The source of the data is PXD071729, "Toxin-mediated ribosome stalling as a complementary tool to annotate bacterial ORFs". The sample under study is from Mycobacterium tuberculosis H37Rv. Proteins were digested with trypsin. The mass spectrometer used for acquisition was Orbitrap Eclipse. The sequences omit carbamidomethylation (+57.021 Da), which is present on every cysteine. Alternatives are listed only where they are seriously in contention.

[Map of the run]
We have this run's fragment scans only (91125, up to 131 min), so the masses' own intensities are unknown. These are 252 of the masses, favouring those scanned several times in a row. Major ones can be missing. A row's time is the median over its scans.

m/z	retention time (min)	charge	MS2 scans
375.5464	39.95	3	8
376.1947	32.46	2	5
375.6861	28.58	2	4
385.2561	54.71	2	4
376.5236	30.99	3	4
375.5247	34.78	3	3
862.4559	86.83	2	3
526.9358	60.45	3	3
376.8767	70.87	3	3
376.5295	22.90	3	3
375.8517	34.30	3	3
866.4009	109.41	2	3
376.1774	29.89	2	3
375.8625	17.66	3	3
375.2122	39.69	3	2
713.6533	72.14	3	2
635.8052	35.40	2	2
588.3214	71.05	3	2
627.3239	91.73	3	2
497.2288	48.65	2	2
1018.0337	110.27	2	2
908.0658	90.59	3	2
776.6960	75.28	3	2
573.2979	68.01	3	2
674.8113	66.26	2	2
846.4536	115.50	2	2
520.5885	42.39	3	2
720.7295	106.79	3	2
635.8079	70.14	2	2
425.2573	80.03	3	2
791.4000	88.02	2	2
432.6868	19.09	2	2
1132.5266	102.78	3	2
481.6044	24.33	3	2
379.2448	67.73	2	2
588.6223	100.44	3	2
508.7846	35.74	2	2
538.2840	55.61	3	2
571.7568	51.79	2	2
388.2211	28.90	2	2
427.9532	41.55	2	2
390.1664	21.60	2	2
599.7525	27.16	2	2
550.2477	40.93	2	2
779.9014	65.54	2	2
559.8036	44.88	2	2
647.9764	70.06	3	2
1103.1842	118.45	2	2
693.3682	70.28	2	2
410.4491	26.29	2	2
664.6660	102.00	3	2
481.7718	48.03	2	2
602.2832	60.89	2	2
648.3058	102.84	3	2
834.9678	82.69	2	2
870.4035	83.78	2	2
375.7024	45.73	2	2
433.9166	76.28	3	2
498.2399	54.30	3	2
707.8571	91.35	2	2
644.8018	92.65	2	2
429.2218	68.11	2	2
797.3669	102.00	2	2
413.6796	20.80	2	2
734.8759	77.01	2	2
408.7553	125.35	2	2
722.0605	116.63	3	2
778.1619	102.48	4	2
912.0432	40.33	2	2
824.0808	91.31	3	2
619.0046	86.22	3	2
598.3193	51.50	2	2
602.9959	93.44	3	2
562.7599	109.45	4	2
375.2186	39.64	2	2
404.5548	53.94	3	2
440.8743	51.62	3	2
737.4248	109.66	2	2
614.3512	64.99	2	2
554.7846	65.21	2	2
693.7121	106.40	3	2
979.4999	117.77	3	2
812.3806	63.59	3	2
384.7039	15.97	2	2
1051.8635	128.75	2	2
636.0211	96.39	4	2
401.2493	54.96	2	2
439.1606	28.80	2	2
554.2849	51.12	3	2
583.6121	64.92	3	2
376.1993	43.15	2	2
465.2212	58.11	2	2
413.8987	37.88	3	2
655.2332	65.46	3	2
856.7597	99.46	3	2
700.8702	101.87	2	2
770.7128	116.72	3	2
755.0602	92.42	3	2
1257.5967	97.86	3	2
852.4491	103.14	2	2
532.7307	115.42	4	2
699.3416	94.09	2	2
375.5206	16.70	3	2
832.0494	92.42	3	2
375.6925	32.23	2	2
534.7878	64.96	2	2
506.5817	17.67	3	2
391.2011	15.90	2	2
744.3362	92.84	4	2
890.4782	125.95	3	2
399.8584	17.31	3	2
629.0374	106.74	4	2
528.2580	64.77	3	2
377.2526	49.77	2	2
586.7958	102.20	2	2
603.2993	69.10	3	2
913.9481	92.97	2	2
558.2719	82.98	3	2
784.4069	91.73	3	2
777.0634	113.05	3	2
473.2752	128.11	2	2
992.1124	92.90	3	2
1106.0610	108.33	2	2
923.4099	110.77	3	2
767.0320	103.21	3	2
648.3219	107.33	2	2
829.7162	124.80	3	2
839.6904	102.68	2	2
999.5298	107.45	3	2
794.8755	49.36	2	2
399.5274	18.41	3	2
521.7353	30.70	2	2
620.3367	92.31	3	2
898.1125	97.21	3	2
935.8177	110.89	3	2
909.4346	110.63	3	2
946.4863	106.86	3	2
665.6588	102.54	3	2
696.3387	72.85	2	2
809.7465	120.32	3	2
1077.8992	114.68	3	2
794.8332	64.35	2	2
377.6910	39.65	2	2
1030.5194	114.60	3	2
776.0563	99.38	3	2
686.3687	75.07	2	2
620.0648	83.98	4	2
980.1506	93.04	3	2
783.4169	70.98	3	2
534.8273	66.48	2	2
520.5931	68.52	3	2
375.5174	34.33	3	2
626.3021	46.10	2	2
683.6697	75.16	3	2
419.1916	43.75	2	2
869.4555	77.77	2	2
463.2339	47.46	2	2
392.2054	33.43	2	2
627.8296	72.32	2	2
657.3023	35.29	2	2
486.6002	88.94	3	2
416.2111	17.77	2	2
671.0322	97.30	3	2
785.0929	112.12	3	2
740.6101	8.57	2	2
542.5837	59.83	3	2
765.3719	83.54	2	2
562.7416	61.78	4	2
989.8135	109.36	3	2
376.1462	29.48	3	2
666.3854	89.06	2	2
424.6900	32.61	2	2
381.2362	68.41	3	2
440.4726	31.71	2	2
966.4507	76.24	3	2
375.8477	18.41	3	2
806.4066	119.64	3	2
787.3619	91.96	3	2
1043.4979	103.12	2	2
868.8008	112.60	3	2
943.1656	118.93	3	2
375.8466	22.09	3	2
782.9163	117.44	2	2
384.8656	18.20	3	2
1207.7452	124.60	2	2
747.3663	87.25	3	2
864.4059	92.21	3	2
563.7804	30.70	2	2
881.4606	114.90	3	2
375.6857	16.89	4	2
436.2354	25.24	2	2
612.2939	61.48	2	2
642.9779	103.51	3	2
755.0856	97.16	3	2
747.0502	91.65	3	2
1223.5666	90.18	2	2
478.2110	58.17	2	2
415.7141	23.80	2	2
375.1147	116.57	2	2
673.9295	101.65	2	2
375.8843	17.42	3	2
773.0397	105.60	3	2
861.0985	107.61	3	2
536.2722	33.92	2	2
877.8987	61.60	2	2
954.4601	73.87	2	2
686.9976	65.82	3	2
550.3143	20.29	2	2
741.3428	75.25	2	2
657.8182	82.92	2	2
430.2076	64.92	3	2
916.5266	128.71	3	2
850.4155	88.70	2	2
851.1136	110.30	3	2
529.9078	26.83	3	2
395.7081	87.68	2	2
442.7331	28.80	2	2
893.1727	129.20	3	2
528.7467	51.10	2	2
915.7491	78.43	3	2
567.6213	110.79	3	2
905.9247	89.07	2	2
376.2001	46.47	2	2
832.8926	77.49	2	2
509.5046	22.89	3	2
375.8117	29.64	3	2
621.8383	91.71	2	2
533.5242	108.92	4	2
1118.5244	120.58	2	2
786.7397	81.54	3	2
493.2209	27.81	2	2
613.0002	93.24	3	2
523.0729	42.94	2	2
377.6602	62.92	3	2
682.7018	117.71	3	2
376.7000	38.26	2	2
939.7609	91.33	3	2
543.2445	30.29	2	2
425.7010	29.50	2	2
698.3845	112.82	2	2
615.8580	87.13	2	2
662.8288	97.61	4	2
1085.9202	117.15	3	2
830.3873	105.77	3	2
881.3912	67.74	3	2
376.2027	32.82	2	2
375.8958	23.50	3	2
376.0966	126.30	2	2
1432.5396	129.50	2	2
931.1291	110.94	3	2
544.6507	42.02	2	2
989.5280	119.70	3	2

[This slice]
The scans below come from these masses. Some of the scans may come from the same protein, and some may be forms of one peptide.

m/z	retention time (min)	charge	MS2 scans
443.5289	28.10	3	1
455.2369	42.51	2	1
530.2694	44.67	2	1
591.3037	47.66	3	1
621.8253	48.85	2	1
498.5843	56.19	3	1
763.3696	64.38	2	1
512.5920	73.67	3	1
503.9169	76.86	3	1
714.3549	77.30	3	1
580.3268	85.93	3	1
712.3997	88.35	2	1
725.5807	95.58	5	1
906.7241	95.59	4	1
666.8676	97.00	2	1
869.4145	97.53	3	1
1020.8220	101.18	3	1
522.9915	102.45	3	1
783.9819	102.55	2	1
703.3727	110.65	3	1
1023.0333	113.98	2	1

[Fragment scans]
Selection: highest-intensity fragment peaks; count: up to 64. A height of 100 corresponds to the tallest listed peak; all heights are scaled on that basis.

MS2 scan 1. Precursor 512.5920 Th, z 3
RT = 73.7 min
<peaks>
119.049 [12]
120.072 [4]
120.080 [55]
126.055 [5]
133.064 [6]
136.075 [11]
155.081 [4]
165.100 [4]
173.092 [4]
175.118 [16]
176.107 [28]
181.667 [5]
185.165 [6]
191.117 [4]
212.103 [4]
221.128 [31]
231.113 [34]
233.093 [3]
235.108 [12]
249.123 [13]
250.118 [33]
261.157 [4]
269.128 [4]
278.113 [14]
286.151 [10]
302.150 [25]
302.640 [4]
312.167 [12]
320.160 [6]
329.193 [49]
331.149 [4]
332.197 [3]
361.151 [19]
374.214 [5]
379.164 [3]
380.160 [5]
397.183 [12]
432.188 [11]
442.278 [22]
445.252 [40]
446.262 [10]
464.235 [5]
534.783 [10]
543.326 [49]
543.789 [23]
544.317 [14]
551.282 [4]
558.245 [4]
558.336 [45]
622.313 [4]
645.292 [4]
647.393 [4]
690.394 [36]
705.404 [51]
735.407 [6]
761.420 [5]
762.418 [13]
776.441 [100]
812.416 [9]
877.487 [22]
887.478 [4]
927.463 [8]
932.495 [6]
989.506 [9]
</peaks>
Candidate peptides:
1. NYTAPGGGQFTLPGR: 99%
What each peak is: 120.080 is imm. F, 136.075 is imm. Y, 165.100 is y3²⁺, 175.118 is y1, 212.103 is int(PGG), 250.118 is a2, 278.113 is b2, 312.167 is y3-NH3, 329.193 is y3, 361.151 is b3-H2O, 379.164 is b3, 397.183 is int(PGGGQ), 432.188 is b4-H2O, 442.278 is y4, 534.783 is y11-H2O²⁺, 543.326 is y5, 543.789 is y11²⁺, 690.394 is y6, 932.495 is y9
Looks chimeric with: FTAFLAQAR (2+), giving 249.123 is b2, 320.160 is b3, 374.214 is y3, 445.252 is y4, 558.336 is y5, 705.404 is y6, 776.441 is y7, 877.487 is y8

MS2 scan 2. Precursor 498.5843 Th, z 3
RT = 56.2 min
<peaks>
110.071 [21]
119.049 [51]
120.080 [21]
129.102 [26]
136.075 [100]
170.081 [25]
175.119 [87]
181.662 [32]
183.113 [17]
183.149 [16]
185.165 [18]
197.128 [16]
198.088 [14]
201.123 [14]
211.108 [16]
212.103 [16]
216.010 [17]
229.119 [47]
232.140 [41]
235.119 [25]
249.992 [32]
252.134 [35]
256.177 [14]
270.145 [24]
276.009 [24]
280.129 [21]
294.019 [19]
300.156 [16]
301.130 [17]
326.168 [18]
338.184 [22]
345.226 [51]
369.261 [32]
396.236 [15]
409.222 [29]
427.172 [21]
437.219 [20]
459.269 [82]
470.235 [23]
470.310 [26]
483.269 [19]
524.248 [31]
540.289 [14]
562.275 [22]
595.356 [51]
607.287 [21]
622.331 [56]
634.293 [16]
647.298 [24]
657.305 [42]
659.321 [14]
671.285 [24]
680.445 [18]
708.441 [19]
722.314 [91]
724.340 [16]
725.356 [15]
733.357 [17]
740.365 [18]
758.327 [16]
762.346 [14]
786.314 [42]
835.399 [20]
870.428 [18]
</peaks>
Candidate peptides:
1. RVIEPIDM(+15.99)DAYR: 98%
What each peak is: 120.080 is b2-NH3²⁺, 136.075 is imm. Y, 175.119 is y1, 256.177 is b2, 338.184 is y2, 369.261 is b3, 409.222 is y3, 524.248 is y4, 595.356 is b5, 607.287 is y5-CH4SO, 671.285 is y5, 680.445 is a6, 708.441 is b6, 722.314 is y6-CH4SO, 786.314 is y6, 835.399 is y7-CH4SO

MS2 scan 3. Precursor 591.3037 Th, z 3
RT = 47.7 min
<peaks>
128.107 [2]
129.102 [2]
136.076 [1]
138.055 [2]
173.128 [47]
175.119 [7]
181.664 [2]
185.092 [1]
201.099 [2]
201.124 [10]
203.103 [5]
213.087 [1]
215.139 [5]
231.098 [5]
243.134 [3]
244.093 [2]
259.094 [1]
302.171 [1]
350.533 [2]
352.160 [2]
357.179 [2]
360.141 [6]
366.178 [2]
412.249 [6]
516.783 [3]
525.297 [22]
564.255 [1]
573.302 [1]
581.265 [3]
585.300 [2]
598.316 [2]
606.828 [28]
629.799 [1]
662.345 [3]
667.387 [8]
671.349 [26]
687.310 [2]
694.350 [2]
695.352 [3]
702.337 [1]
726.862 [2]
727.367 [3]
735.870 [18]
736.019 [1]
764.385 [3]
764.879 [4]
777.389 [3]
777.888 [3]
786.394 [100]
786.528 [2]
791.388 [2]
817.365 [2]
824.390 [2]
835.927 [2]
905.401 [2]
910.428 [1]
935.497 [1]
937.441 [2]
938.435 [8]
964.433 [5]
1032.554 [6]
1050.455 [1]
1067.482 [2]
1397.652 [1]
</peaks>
Candidate peptides:
1. TVTEEYPERPGPVAAR: 99%
What each peak is: 136.076 is imm. Y, 173.128 is a2, 175.119 is y1, 201.124 is b2, 203.103 is int(TE-CO), 213.087 is int(TE-H2O), 231.098 is int(TE), 259.094 is int(EE), 302.171 is b3, 360.141 is int(TEE), 412.249 is y8²⁺, 516.783 is y10-NH3²⁺, 525.297 is y10²⁺, 585.300 is precursor-H2O³⁺, 598.316 is y11-NH3²⁺, 606.828 is y11²⁺, 662.345 is y12-H2O²⁺, 667.387 is y7, 671.349 is y12²⁺, 726.862 is y13-H2O²⁺, 727.367 is y13-H2O²⁺ iso1, 735.870 is y13²⁺, 777.389 is y14-H2O²⁺, 777.888 is y14-NH3²⁺, 786.394 is y14²⁺, 835.927 is y15²⁺, 935.497 is y9-NH3, 1032.554 is y10-NH3

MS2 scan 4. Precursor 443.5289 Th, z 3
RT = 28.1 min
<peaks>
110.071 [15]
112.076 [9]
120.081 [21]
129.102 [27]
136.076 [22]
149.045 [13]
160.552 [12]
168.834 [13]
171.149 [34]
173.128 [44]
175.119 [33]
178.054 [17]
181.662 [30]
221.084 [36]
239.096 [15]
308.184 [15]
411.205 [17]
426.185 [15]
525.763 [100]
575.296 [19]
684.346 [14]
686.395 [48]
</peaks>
Candidate peptides: unknown

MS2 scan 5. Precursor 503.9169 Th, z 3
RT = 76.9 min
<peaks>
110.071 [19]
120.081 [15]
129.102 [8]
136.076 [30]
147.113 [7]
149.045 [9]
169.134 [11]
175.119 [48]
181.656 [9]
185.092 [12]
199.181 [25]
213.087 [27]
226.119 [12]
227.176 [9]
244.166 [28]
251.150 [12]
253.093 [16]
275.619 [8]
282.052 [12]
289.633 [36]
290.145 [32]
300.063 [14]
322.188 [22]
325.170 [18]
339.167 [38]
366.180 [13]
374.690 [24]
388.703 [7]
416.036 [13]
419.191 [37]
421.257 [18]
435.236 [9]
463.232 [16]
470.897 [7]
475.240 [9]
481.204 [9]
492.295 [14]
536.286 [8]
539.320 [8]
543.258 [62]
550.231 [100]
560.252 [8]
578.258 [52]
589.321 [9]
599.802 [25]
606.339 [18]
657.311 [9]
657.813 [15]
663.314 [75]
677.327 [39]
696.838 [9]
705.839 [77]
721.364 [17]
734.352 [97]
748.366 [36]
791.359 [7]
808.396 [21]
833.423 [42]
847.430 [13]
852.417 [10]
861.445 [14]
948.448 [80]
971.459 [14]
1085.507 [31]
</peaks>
Candidate peptides:
1. VPDIHDVALMEDR: 99%
What each peak is: 110.071 is imm. H, 169.134 is a2, 175.119 is y1, 185.092 is int(PD-CO), 213.087 is int(PD), 251.150 is int(IH), 253.093 is int(HD), 275.619 is y4²⁺, 290.145 is y2, 339.167 is b6²⁺, 366.180 is int(DIH), 388.703 is b7²⁺, 419.191 is y3, 463.232 is int(PDIH), 470.897 is y12³⁺, 481.204 is int(DIHD), 543.258 is y9²⁺, 550.231 is y4, 578.258 is int(PDIHD), 599.802 is y10²⁺, 657.311 is y11²⁺, 663.314 is y5, 677.327 is b6, 696.838 is y12-H2O²⁺, 705.839 is y12²⁺, 734.352 is y6, 833.423 is y7, 847.430 is b8, 948.448 is y8, 1085.507 is y9

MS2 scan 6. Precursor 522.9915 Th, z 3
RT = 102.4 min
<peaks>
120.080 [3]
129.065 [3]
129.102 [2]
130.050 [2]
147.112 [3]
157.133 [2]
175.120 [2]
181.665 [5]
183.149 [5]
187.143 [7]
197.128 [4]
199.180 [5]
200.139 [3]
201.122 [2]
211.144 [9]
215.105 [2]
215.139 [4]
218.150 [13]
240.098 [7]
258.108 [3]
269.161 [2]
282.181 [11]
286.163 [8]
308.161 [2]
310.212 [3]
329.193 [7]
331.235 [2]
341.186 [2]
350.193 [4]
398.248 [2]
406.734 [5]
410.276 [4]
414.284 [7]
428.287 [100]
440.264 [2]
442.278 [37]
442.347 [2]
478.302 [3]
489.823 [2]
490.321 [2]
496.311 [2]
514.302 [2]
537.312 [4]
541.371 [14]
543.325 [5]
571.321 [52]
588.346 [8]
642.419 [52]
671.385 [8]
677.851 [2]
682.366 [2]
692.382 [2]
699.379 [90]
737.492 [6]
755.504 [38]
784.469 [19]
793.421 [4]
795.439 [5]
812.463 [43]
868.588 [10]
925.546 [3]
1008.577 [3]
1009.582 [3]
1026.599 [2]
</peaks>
Candidate peptides:
1. RATIEQLLTIPLAK: 99%
What each peak is: 129.102 is y1-H2O, 147.112 is y1, 183.149 is int(IP-CO), 187.143 is int(TI-CO), 197.128 is int(TI-H2O), 200.139 is y2-H2O, 201.122 is y2-NH3, 211.144 is int(IP), 215.139 is int(TI), 218.150 is y2, 240.098 is int(EQ-H2O), 258.108 is int(EQ), 282.181 is int(PLA), 286.163 is b5²⁺, 329.193 is b3, 331.235 is y3, 341.186 is b6-H2O²⁺, 350.193 is b6²⁺, 406.734 is b7²⁺, 410.276 is y4-H2O, 414.284 is a4, 428.287 is y4, 442.278 is b4, 489.823 is y9-H2O²⁺, 490.321 is y9-H2O²⁺ iso1, 541.371 is y5, 543.325 is a5, 571.321 is b5, 642.419 is y6, 671.385 is a6, 699.379 is b6, 737.492 is y7-H2O, 755.504 is y7, 784.469 is a7, 795.439 is b7-NH3, 812.463 is b7, 868.588 is y8, 925.546 is b8, 1008.577 is b9-H2O, 1009.582 is b9-H2O iso1, 1026.599 is b9

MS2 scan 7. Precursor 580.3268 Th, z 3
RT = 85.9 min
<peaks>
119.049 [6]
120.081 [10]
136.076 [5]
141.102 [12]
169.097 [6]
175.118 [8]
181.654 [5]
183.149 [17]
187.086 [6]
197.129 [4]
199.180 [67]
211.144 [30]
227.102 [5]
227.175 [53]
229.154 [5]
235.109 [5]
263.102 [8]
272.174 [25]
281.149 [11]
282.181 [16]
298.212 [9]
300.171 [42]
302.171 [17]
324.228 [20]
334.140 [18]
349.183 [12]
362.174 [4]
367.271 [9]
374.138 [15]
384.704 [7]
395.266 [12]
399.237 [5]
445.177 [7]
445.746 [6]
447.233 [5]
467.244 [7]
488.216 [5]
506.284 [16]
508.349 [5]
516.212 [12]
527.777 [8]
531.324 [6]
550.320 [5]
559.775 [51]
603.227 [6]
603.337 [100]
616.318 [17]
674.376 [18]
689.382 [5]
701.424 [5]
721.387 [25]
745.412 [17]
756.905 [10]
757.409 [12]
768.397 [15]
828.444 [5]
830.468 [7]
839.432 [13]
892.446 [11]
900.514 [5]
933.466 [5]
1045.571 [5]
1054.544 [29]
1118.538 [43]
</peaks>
Candidate peptides:
1. LLAPLLPEM(+15.99)AAPPHPR: 99%
What each peak is: 141.102 is int(AP-CO), 169.097 is int(AP), 175.118 is y1, 183.149 is int(PL-CO), 199.180 is a2, 211.144 is int(PL), 227.102 is int(PE), 227.175 is b2, 272.174 is y2, 282.181 is int(LAP), 298.212 is b3, 302.171 is y5²⁺, 324.228 is int(PLL), 367.271 is a4, 374.138 is int(PEM(+15.99)), 395.266 is b4, 445.177 is int(PEM(+15.99)A), 506.284 is y4, 508.349 is b5, 516.212 is int(PEM(+15.99)AA), 527.777 is y10-CH4SO²⁺, 550.320 is int(PLLPE), 559.775 is y10²⁺, 603.337 is y5, 616.318 is y11²⁺, 674.376 is y6, 689.382 is y13-CH4SO²⁺, 721.387 is y13²⁺, 745.412 is y7, 756.905 is y14²⁺, 757.409 is y14²⁺ iso1, 828.444 is y8-CH4SO, 892.446 is y8, 1054.544 is y10-CH4SO, 1118.538 is y10

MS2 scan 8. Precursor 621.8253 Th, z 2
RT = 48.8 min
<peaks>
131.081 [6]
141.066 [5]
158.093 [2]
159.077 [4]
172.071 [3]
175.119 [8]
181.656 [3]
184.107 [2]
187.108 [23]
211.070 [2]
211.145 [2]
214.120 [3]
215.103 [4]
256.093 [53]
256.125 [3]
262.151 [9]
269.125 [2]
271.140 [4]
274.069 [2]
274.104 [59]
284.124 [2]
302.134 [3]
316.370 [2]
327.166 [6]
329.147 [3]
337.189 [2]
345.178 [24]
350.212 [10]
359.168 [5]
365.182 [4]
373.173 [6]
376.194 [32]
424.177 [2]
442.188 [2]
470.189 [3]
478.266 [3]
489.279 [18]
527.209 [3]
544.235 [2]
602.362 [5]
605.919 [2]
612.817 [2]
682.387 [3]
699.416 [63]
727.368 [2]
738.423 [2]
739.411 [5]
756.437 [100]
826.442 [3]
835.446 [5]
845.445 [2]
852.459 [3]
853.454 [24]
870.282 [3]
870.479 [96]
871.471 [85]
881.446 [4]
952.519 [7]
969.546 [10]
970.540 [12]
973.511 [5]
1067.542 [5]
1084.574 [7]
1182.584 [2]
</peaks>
Candidate peptides:
1. ASDVNGPLINSR: 99%
What each peak is: 131.081 is a2, 141.066 is b2-H2O, 158.093 is y1-NH3, 159.077 is b2, 172.071 is int(NG), 175.119 is y1, 187.108 is int(DV-CO), 211.145 is int(PL), 214.120 is int(VN), 215.103 is int(DV), 256.093 is b3-H2O, 262.151 is y2, 269.125 is int(NGP), 271.140 is int(VNG), 274.104 is b3, 284.124 is int(SDV-H2O), 302.134 is int(SDV), 329.147 is int(DVN), 345.178 is a4, 350.212 is y6²⁺, 359.168 is y3-NH3, 373.173 is b4, 376.194 is y3, 470.189 is b5-NH3, 489.279 is y4, 527.209 is b6-NH3, 544.235 is b6, 602.362 is y5, 612.817 is precursor-H2O²⁺, 682.387 is y6-NH3, 699.416 is y6, 738.423 is y7-H2O, 739.411 is y7-NH3, 756.437 is y7, 853.454 is y8-NH3, 870.479 is y8, 952.519 is y9-NH3, 969.546 is y9, 1067.542 is y10-NH3, 1084.574 is y10

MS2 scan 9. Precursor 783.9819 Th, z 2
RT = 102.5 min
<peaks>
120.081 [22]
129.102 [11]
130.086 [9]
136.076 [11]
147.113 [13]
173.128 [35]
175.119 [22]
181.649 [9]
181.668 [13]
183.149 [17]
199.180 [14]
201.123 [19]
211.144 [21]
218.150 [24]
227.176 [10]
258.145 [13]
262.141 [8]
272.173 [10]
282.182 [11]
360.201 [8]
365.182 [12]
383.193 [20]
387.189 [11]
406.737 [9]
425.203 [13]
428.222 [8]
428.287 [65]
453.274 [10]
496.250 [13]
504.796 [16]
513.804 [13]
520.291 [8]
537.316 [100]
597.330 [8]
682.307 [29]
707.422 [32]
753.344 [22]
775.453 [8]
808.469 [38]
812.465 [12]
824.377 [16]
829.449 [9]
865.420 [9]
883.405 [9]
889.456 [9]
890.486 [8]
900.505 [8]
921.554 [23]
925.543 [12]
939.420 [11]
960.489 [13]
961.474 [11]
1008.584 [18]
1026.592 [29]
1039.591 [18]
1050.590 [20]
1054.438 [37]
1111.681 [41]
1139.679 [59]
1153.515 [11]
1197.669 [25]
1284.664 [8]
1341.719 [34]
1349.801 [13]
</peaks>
The same neutral mass as scan 6, in a different charge state and at about the same time. The peaks in common include that scan's b7, b7²⁺, b8, b9, y1, y2 and y4.
Candidate peptides:
1. RATIEQLLTIPLAK: 90%
What each peak is: 129.102 is y1-H2O, 130.086 is y1-NH3, 147.113 is y1, 201.123 is y2-NH3, 218.150 is y2, 282.182 is int(PLA), 406.737 is b7²⁺, 428.287 is y4, 504.796 is b9-H2O²⁺, 513.804 is b9²⁺, 812.465 is b7, 925.543 is b8, 1008.584 is b9-H2O, 1026.592 is b9, 1111.681 is a10, 1139.679 is b10, 1349.801 is b12
Looks chimeric with: LLGSFELTGIPPAPR (2+), giving 175.119 is y1, 227.176 is b2, 272.173 is y2, 537.316 is y5, 707.422 is y7, 808.469 is y8, 921.554 is y9, 1050.590 is y10, 1197.669 is y11, 1341.719 is y13

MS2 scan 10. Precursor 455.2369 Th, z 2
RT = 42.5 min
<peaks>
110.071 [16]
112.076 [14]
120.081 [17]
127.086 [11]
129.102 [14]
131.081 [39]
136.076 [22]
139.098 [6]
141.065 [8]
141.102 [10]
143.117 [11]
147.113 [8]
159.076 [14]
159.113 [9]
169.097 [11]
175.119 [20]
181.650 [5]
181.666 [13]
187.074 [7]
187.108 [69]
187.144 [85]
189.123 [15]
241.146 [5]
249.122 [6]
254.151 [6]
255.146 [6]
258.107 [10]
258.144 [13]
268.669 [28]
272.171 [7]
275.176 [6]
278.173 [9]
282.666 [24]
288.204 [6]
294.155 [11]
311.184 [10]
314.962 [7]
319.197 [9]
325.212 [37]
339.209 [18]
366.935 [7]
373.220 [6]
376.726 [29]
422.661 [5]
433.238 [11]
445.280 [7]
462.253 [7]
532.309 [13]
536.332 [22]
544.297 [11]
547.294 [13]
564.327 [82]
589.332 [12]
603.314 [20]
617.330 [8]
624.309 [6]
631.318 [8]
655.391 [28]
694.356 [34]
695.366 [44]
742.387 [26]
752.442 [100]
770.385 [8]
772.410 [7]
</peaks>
Candidate peptides:
1. DVYSGLQK: 90%
What each peak is: 129.102 is y1-H2O, 136.076 is imm. Y, 147.113 is y1, 187.108 is a2, 258.144 is y2-NH3, 275.176 is y2, 445.280 is y4, 532.309 is y5, 695.366 is y6

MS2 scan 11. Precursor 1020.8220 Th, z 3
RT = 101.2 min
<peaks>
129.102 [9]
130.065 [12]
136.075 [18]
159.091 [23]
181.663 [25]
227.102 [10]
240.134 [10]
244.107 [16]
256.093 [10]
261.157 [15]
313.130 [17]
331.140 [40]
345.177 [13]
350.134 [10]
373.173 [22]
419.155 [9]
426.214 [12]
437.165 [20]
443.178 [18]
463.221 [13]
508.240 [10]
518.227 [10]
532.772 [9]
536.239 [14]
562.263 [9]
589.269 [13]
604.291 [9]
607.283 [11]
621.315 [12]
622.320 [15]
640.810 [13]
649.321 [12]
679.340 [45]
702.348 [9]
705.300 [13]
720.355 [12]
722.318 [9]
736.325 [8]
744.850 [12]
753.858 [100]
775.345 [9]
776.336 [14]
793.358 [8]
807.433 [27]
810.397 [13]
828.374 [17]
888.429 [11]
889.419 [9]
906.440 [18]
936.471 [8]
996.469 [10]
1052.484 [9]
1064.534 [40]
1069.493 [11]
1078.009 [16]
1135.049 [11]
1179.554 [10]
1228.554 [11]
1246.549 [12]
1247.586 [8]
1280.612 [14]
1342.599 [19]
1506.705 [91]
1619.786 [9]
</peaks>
Candidate peptides:
1. WGSLYDALYGTDVIPETDGAEKGPTYNK: 98%
What each peak is: 129.102 is y1-H2O, 136.075 is imm. Y, 159.091 is imm. W, 227.102 is int(PE), 244.107 is b2, 261.157 is y2, 313.130 is b3-H2O, 331.140 is b3, 350.134 is int(YDA), 373.173 is int(GTDV), 426.214 is b4-H2O, 437.165 is int(YGTD), 443.178 is int(PETD), 463.221 is int(LYDA), 508.240 is y4-NH3, 532.772 is y10²⁺, 589.269 is b5-H2O, 607.283 is b5, 622.320 is y5, 640.810 is y12²⁺, 679.340 is y6, 722.318 is b6, 744.850 is y14-H2O²⁺, 753.858 is y14²⁺, 775.345 is b7-H2O, 793.358 is b7, 807.433 is y7, 810.397 is y15²⁺, 888.429 is b8-H2O, 906.440 is b8, 936.471 is y8, 996.469 is y19²⁺, 1064.534 is y10, 1069.493 is b9, 1078.009 is y20²⁺, 1179.554 is y11, 1280.612 is y12, 1342.599 is b12, 1506.705 is y14, 1619.786 is y15

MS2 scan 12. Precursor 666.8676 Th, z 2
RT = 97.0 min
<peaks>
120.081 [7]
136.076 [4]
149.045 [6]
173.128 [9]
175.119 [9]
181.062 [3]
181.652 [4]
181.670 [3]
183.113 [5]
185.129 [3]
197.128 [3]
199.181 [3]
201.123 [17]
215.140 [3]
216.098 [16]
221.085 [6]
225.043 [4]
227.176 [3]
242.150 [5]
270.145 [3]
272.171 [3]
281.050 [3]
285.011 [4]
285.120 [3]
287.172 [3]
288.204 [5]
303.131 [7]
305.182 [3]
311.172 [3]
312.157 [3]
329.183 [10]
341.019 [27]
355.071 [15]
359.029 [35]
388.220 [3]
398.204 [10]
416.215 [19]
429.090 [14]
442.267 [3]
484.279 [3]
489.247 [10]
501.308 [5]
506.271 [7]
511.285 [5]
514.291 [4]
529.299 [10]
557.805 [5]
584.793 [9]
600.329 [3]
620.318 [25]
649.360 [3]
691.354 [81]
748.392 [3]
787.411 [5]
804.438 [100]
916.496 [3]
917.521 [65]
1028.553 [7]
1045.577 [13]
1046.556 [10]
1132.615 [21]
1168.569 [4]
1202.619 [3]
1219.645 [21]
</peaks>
Candidate peptides:
1. ISSQLLANW(+31.99)LR: 90%
What each peak is: 173.128 is a2, 175.119 is y1, 183.113 is b2-H2O, 185.129 is int(LA), 199.181 is int(LL-CO), 201.123 is b2, 216.098 is int(SQ), 227.176 is int(LL), 242.150 is int(QL), 270.145 is b3-H2O, 285.120 is int(SSQ-H2O), 288.204 is y2, 303.131 is int(SSQ), 311.172 is int(SQL-H2O), 329.183 is int(SQL), 388.220 is a4, 398.204 is b4-H2O, 416.215 is b4, 442.267 is int(SQLL), 489.247 is y3-NH3, 501.308 is a5, 506.271 is y3, 511.285 is b5-H2O, 529.299 is b5, 557.805 is y9-H2O²⁺, 620.318 is y4, 691.354 is y5, 787.411 is y6-NH3, 804.438 is y6, 917.521 is y7, 1028.553 is y8-NH3, 1045.577 is y8, 1132.615 is y9, 1202.619 is y10-NH3, 1219.645 is y10

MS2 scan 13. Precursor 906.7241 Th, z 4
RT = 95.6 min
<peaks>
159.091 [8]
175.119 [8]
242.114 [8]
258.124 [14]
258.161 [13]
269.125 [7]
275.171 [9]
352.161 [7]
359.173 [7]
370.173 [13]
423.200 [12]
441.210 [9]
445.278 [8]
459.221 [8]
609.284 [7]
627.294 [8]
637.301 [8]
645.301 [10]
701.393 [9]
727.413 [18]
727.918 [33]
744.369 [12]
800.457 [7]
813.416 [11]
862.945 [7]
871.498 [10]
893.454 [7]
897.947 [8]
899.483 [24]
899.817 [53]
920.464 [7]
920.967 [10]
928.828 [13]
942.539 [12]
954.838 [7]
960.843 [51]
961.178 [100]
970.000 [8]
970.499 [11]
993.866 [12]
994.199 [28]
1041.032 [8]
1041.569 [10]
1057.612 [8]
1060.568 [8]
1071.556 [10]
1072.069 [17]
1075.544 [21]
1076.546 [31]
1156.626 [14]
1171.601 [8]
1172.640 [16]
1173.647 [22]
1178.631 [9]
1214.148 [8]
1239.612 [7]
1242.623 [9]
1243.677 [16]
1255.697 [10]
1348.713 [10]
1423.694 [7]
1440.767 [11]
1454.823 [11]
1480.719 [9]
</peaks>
Candidate peptides:
1. AGASTAWVPSPTAATLHALHYHQVDVAAVQQGLAGK: 90%
What each peak is: 159.091 is imm. W, 269.125 is b4-H2O, 275.171 is y3, 359.173 is int(TAW), 370.173 is b5-H2O, 441.210 is b6-H2O, 445.278 is y5, 459.221 is b6, 627.294 is b7-H2O, 645.301 is b7, 701.393 is y7, 744.369 is b8, 800.457 is y8, 871.498 is y9, 899.483 is y26³⁺, 899.817 is y26³⁺ iso1, 942.539 is y10, 960.843 is y28³⁺, 961.178 is y28³⁺ iso1, 993.866 is y29³⁺, 994.199 is y29³⁺ iso1, 1071.556 is y20²⁺, 1156.626 is y12, 1178.631 is y22²⁺, 1214.148 is y23²⁺, 1255.697 is y13, 1348.713 is y26²⁺, 1440.767 is y28²⁺

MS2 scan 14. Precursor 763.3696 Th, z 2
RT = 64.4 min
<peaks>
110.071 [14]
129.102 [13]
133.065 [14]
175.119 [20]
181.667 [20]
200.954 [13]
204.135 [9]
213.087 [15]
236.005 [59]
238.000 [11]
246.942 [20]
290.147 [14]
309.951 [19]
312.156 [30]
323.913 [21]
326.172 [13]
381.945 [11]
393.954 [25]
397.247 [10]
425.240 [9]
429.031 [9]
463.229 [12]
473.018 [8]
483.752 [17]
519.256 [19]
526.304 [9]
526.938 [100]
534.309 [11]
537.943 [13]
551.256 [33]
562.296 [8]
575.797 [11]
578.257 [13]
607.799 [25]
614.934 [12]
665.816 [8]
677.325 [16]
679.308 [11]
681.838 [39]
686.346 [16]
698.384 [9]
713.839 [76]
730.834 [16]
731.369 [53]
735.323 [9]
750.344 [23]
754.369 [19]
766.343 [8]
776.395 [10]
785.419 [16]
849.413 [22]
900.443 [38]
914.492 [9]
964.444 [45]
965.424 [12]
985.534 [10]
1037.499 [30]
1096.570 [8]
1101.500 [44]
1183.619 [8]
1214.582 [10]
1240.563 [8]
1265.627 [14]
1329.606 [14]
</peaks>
Compared with scan 5, the neutral mass is about 16.00 Da heavier. Recurring here: scan 5's b6, y1 and y2. Shifted by that mass: scan 5's y5 to 679.308, y6 to 750.344, y7 to 849.413, y8 to 964.444, y9 to 1101.500.
Candidate peptides:
1. VPDIHDVALM(+15.99)EDR: 99%
What each peak is: 110.071 is imm. H, 175.119 is y1, 290.147 is y2, 312.156 is b3, 326.172 is int(PDI), 397.247 is a4, 425.240 is b4, 463.229 is int(PDIH), 519.256 is y9-CH4SO²⁺, 551.256 is y9²⁺, 562.296 is b5, 575.797 is y10-CH4SO²⁺, 578.257 is int(PDIHD), 607.799 is y10²⁺, 677.325 is b6, 679.308 is y5, 681.838 is y12-CH4SO²⁺, 686.346 is y6-CH4SO, 713.839 is y12²⁺, 731.369 is precursor-CH4SO²⁺, 750.344 is y6, 754.369 is precursor-H2O²⁺, 776.395 is b7, 785.419 is y7-CH4SO, 849.413 is y7, 900.443 is y8-CH4SO, 964.444 is y8, 1037.499 is y9-CH4SO, 1101.500 is y9, 1214.582 is y10, 1329.606 is y11

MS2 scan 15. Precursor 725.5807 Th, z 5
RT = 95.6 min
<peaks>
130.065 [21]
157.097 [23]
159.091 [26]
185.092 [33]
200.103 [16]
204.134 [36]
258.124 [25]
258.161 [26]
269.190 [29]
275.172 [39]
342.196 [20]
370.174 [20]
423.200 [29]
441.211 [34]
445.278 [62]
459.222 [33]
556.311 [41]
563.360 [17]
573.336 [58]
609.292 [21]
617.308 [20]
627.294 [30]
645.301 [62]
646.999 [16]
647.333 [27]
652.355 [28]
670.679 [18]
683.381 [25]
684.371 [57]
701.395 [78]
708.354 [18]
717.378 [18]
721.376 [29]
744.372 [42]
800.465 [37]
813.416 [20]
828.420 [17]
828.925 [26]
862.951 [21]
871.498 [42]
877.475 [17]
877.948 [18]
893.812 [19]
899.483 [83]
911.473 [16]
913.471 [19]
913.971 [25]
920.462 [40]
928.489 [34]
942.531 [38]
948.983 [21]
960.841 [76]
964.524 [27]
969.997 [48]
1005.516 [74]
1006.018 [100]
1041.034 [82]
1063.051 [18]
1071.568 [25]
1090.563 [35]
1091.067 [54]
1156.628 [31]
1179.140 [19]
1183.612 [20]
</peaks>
Same neutral mass as scan 13, in a different charge state and at about the same time. Recurring here: scan 13's y7, y8, y9, y10, y12, y20²⁺, y26³⁺ and y28³⁺.
Candidate peptides:
1. AGASTAWVPSPTAATLHALHYHQVDVAAVQQGLAGK: 90%
What each peak is: 157.097 is int(PS-CO), 159.091 is imm. W, 185.092 is int(PS), 200.103 is b3, 204.134 is y2, 258.124 is int(AW), 275.172 is y3, 370.174 is b5-H2O, 441.211 is b6-H2O, 445.278 is y5, 459.222 is b6, 556.311 is y6-NH3, 573.336 is y6, 617.308 is a7, 627.294 is b7-H2O, 645.301 is b7, 683.381 is y14-H2O²⁺, 684.371 is y7-NH3, 701.395 is y7, 744.372 is b8, 800.465 is y8, 871.498 is y9, 899.483 is y26³⁺, 928.489 is y27³⁺, 942.531 is y10, 960.841 is y28³⁺, 1063.051 is y20-NH3²⁺, 1071.568 is y20²⁺, 1156.628 is y12

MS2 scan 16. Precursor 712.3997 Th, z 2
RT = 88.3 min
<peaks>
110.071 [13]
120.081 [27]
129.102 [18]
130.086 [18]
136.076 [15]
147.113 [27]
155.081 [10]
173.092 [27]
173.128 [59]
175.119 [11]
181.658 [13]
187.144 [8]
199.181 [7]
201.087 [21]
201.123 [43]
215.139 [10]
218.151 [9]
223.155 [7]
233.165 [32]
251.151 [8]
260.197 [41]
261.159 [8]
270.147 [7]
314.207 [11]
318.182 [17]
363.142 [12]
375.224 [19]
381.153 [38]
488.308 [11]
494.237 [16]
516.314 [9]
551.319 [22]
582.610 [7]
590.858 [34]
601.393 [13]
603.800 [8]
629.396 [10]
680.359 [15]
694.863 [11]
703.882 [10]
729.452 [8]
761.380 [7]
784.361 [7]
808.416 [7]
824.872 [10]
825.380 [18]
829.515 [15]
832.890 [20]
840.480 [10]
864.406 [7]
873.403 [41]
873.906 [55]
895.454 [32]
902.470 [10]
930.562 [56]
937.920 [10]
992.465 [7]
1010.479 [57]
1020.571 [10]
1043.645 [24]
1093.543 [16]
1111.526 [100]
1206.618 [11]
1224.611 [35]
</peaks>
Candidate peptides:
1. NEHITSLLGQLAK: 99%
What each peak is: 110.071 is imm. H, 129.102 is y1-H2O, 130.086 is y1-NH3, 147.113 is y1, 201.123 is y2-NH3, 218.151 is y2, 314.207 is y3-NH3, 363.142 is b3-H2O, 381.153 is b3, 494.237 is b4, 516.314 is y5, 590.858 is y11²⁺, 629.396 is y6, 703.882 is precursor-NH3²⁺, 829.515 is y8, 930.562 is y9, 1043.645 is y10
Looks chimeric with: SLLTDSQESFGLK (2+), giving 260.197 is y2, 551.319 is y5, 680.359 is y6, 808.416 is y7, 895.454 is y8, 1010.479 is y9, 1111.526 is y10, 1224.611 is y11

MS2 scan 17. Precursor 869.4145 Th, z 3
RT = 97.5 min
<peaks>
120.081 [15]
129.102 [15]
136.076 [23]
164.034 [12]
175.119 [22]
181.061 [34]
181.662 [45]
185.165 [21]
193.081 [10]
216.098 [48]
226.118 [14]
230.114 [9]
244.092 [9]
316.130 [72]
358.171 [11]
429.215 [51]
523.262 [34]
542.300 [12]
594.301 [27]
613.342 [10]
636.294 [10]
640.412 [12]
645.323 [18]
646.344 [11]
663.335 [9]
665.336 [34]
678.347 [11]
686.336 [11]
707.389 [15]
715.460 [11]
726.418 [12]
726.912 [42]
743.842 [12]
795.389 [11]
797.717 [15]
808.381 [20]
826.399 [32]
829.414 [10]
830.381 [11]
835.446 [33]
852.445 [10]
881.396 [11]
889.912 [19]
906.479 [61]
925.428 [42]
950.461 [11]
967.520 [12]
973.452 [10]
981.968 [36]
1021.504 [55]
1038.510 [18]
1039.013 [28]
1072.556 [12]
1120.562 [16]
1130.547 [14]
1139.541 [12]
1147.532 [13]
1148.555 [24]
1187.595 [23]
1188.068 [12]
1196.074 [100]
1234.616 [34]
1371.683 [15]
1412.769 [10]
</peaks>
Candidate peptides:
1. SQPW(+31.99)ILAYEDHNVDAGLAAGFSGR: 90%
What each peak is: 120.081 is imm. F, 136.076 is imm. Y, 175.119 is y1, 216.098 is b2, 226.118 is int(QP), 244.092 is int(DAG), 316.130 is int(PW(+31.99)), 429.215 is int(PW(+31.99)I), 523.262 is y5, 542.300 is int(PW(+31.99)IL), 594.301 is y6, 665.336 is y7, 686.336 is y14²⁺, 743.842 is b12²⁺, 797.717 is y22³⁺, 808.381 is y16²⁺, 835.446 is y9, 881.396 is y17-NH3²⁺, 889.912 is y17²⁺, 906.479 is y10, 925.428 is y18²⁺, 973.452 is y19-NH3²⁺, 981.968 is y19²⁺, 1021.504 is y11, 1038.510 is y20²⁺, 1039.013 is y20²⁺ iso1, 1120.562 is y12, 1147.532 is y21²⁺, 1188.068 is b22²⁺, 1196.074 is y22²⁺, 1234.616 is y13, 1371.683 is y14

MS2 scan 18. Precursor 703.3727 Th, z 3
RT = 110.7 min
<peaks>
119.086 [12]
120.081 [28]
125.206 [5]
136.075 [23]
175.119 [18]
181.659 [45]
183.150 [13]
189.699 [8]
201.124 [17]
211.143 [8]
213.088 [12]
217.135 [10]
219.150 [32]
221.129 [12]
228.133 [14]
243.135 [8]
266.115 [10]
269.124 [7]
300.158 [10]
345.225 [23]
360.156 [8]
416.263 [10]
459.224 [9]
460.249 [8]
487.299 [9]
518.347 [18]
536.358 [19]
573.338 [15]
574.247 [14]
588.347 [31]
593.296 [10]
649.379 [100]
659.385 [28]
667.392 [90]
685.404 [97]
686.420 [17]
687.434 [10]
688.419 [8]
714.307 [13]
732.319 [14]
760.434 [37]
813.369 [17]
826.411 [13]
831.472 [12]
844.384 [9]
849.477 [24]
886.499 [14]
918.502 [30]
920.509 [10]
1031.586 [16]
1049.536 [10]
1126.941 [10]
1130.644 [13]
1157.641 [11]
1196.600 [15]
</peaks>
Candidate peptides:
1. FVPFDVDASVLSATATAIQR: 99%
What each peak is: 120.081 is imm. F, 175.119 is y1, 219.150 is a2, 360.156 is int(PFD), 416.263 is y3, 459.224 is int(VPFD), 487.299 is y4, 574.247 is int(PFDVD), 588.347 is y5, 659.385 is y6, 760.434 is y7, 831.472 is y8, 918.502 is y9, 1031.586 is y10
Looks chimeric with: VQFQSGGANSPALYLLDGLR (3+), giving 228.133 is b2, 345.225 is y3, 460.249 is y4, 573.338 is y5, 686.420 is y6

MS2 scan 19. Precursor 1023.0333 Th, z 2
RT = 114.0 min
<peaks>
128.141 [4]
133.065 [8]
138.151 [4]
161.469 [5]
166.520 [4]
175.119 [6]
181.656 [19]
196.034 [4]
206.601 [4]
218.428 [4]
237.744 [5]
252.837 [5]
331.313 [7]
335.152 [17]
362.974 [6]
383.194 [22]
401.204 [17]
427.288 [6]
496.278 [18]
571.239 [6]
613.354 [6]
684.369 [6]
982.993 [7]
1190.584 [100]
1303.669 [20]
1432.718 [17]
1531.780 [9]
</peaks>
Candidate peptides:
1. DALTLVEIPALAISSTDCR: 90%
What each peak is: 175.119 is y1, 335.152 is y2, 383.194 is b4-H2O, 401.204 is b4, 496.278 is b5-H2O, 613.354 is b6, 1190.584 is y11, 1303.669 is y12, 1432.718 is y13, 1531.780 is y14

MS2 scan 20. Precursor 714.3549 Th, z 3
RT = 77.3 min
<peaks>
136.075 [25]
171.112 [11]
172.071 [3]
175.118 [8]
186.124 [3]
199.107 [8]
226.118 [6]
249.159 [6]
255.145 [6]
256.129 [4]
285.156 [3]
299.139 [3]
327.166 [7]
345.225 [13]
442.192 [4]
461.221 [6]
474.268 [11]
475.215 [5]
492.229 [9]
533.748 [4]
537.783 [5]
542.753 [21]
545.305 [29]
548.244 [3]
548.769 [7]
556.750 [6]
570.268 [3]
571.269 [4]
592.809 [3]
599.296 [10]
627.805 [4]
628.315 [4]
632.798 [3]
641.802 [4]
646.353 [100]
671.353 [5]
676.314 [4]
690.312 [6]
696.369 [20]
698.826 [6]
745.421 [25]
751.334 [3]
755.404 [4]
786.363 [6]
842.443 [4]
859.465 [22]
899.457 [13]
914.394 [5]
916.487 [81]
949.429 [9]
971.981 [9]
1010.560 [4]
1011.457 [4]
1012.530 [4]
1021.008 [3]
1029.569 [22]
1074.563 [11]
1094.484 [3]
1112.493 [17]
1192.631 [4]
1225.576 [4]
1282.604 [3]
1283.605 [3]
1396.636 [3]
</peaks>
Candidate peptides:
1. TPGATDKDYYLGNVTAEGLR: 99%
What each peak is: 136.075 is imm. Y, 171.112 is a2, 172.071 is int(GN), 175.118 is y1, 199.107 is b2, 226.118 is int(PGA), 256.129 is b3, 285.156 is int(LGN), 327.166 is b4, 345.225 is y3, 442.192 is int(PGATD), 474.268 is y4, 475.215 is b9²⁺, 545.305 is y5, 556.750 is b10²⁺, 632.798 is b12-H2O²⁺, 641.802 is b12²⁺, 646.353 is y6, 690.312 is b13-NH3²⁺, 698.826 is b13²⁺, 745.421 is y7, 786.363 is b8, 842.443 is y8-NH3, 859.465 is y8, 899.457 is y9-NH3, 916.487 is y9, 949.429 is b9, 971.981 is y18²⁺, 1029.569 is y10, 1094.484 is b10-H2O, 1112.493 is b10, 1192.631 is y11, 1225.576 is b11, 1282.604 is b12, 1283.605 is b12 iso1, 1396.636 is b13

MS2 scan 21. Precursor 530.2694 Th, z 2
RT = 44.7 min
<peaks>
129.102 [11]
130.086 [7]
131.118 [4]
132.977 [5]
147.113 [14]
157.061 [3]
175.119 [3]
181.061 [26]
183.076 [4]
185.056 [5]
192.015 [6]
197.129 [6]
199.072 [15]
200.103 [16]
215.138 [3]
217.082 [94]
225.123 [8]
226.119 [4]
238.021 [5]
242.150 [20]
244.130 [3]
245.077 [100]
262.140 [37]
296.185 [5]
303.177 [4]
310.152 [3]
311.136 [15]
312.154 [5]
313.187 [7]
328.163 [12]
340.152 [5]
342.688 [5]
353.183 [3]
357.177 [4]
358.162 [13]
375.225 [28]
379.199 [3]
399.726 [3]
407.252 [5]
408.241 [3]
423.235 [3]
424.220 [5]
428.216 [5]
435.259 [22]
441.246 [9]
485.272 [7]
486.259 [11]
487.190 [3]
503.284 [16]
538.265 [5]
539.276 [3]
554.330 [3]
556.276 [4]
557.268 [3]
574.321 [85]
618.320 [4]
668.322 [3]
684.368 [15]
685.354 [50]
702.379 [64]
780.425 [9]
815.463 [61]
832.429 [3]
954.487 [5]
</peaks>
Candidate peptides:
1. DELQAQIDK: 99%
What each peak is: 129.102 is y1-H2O, 130.086 is y1-NH3, 147.113 is y1, 200.103 is int(QA), 217.082 is a2, 242.150 is int(LQ), 244.130 is y2-H2O, 245.077 is b2, 262.140 is y2, 313.187 is int(LQA), 328.163 is int(QAQ), 340.152 is b3-H2O, 342.688 is y6-H2O²⁺, 357.177 is int(QID), 358.162 is b3, 375.225 is y3, 399.726 is y7-NH3²⁺, 428.216 is int(AQID), 441.246 is int(LQAQ), 485.272 is y4-H2O, 486.259 is y4-NH3, 503.284 is y4, 574.321 is y5, 684.368 is y6-H2O, 685.354 is y6-NH3, 702.379 is y6, 815.463 is y7

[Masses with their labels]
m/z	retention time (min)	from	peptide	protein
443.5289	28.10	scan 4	unknown	-
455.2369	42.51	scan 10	DVYSGLQK	egtD
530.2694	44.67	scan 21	DELQAQIDK	glcB
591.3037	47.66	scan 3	TVTEEYPERPGPVAAR	nuoI
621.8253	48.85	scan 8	ASDVNGPLINSR	glcB
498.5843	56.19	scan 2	RVIEPIDM(+15.99)DAYR	glcB
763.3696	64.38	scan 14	VPDIHDVALM(+15.99)EDR	glcB
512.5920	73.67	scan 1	NYTAPGGGQFTLPGR	glcB
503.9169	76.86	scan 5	VPDIHDVALMEDR	glcB
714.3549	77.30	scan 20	TPGATDKDYYLGNVTAEGLR	nuoI
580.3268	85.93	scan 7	LLAPLLPEM(+15.99)AAPPHPR	nuoI
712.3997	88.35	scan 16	NEHITSLLGQLAK	nadD
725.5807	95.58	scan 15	AGASTAWVPSPTAATLHALHYHQVDVAAVQQGLAGK	glcB
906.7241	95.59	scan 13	AGASTAWVPSPTAATLHALHYHQVDVAAVQQGLAGK	glcB
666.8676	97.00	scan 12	ISSQLLANW(+31.99)LR	glcB
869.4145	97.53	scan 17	SQPW(+31.99)ILAYEDHNVDAGLAAGFSGR	glcB
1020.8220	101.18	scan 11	WGSLYDALYGTDVIPETDGAEKGPTYNK	glcB
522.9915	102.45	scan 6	RATIEQLLTIPLAK	glcB
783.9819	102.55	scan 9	RATIEQLLTIPLAK	glcB
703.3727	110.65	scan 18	FVPFDVDASVLSATATAIQR	egtD
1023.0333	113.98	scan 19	DALTLVEIPALAISSTDCR	nadD

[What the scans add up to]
- Scans 1, 2, 5, 6, 8, 9, 11, 12, 13, 14, 15, 17 and 21: 10 peptides of Malate synthase G (glcB, P9WK17). These scans cover residues 58-66, 71-82, 135-162, 319-333, 378-389, 485-508, 535-570, 572-585, 622-634 and 639-649 of its 741 residues.
- Scans 3, 7 and 20: 3 peptides of NADH-quinone oxidoreductase subunit I (nuoI, P9WJG9). These scans cover residues 49-64 and 164-199 of its 211 residues.
- Scans 10 and 18: 2 peptides of Histidine N-alpha-methyltransferase (egtD, P9WN47). These scans cover residues 21-28 and 109-128 of its 321 residues.
- Scans 16 and 19: 2 peptides of Probable nicotinate-nucleotide adenylyltransferase (nadD, P9WJJ5). These scans cover residues 136-167 of its 214 residues.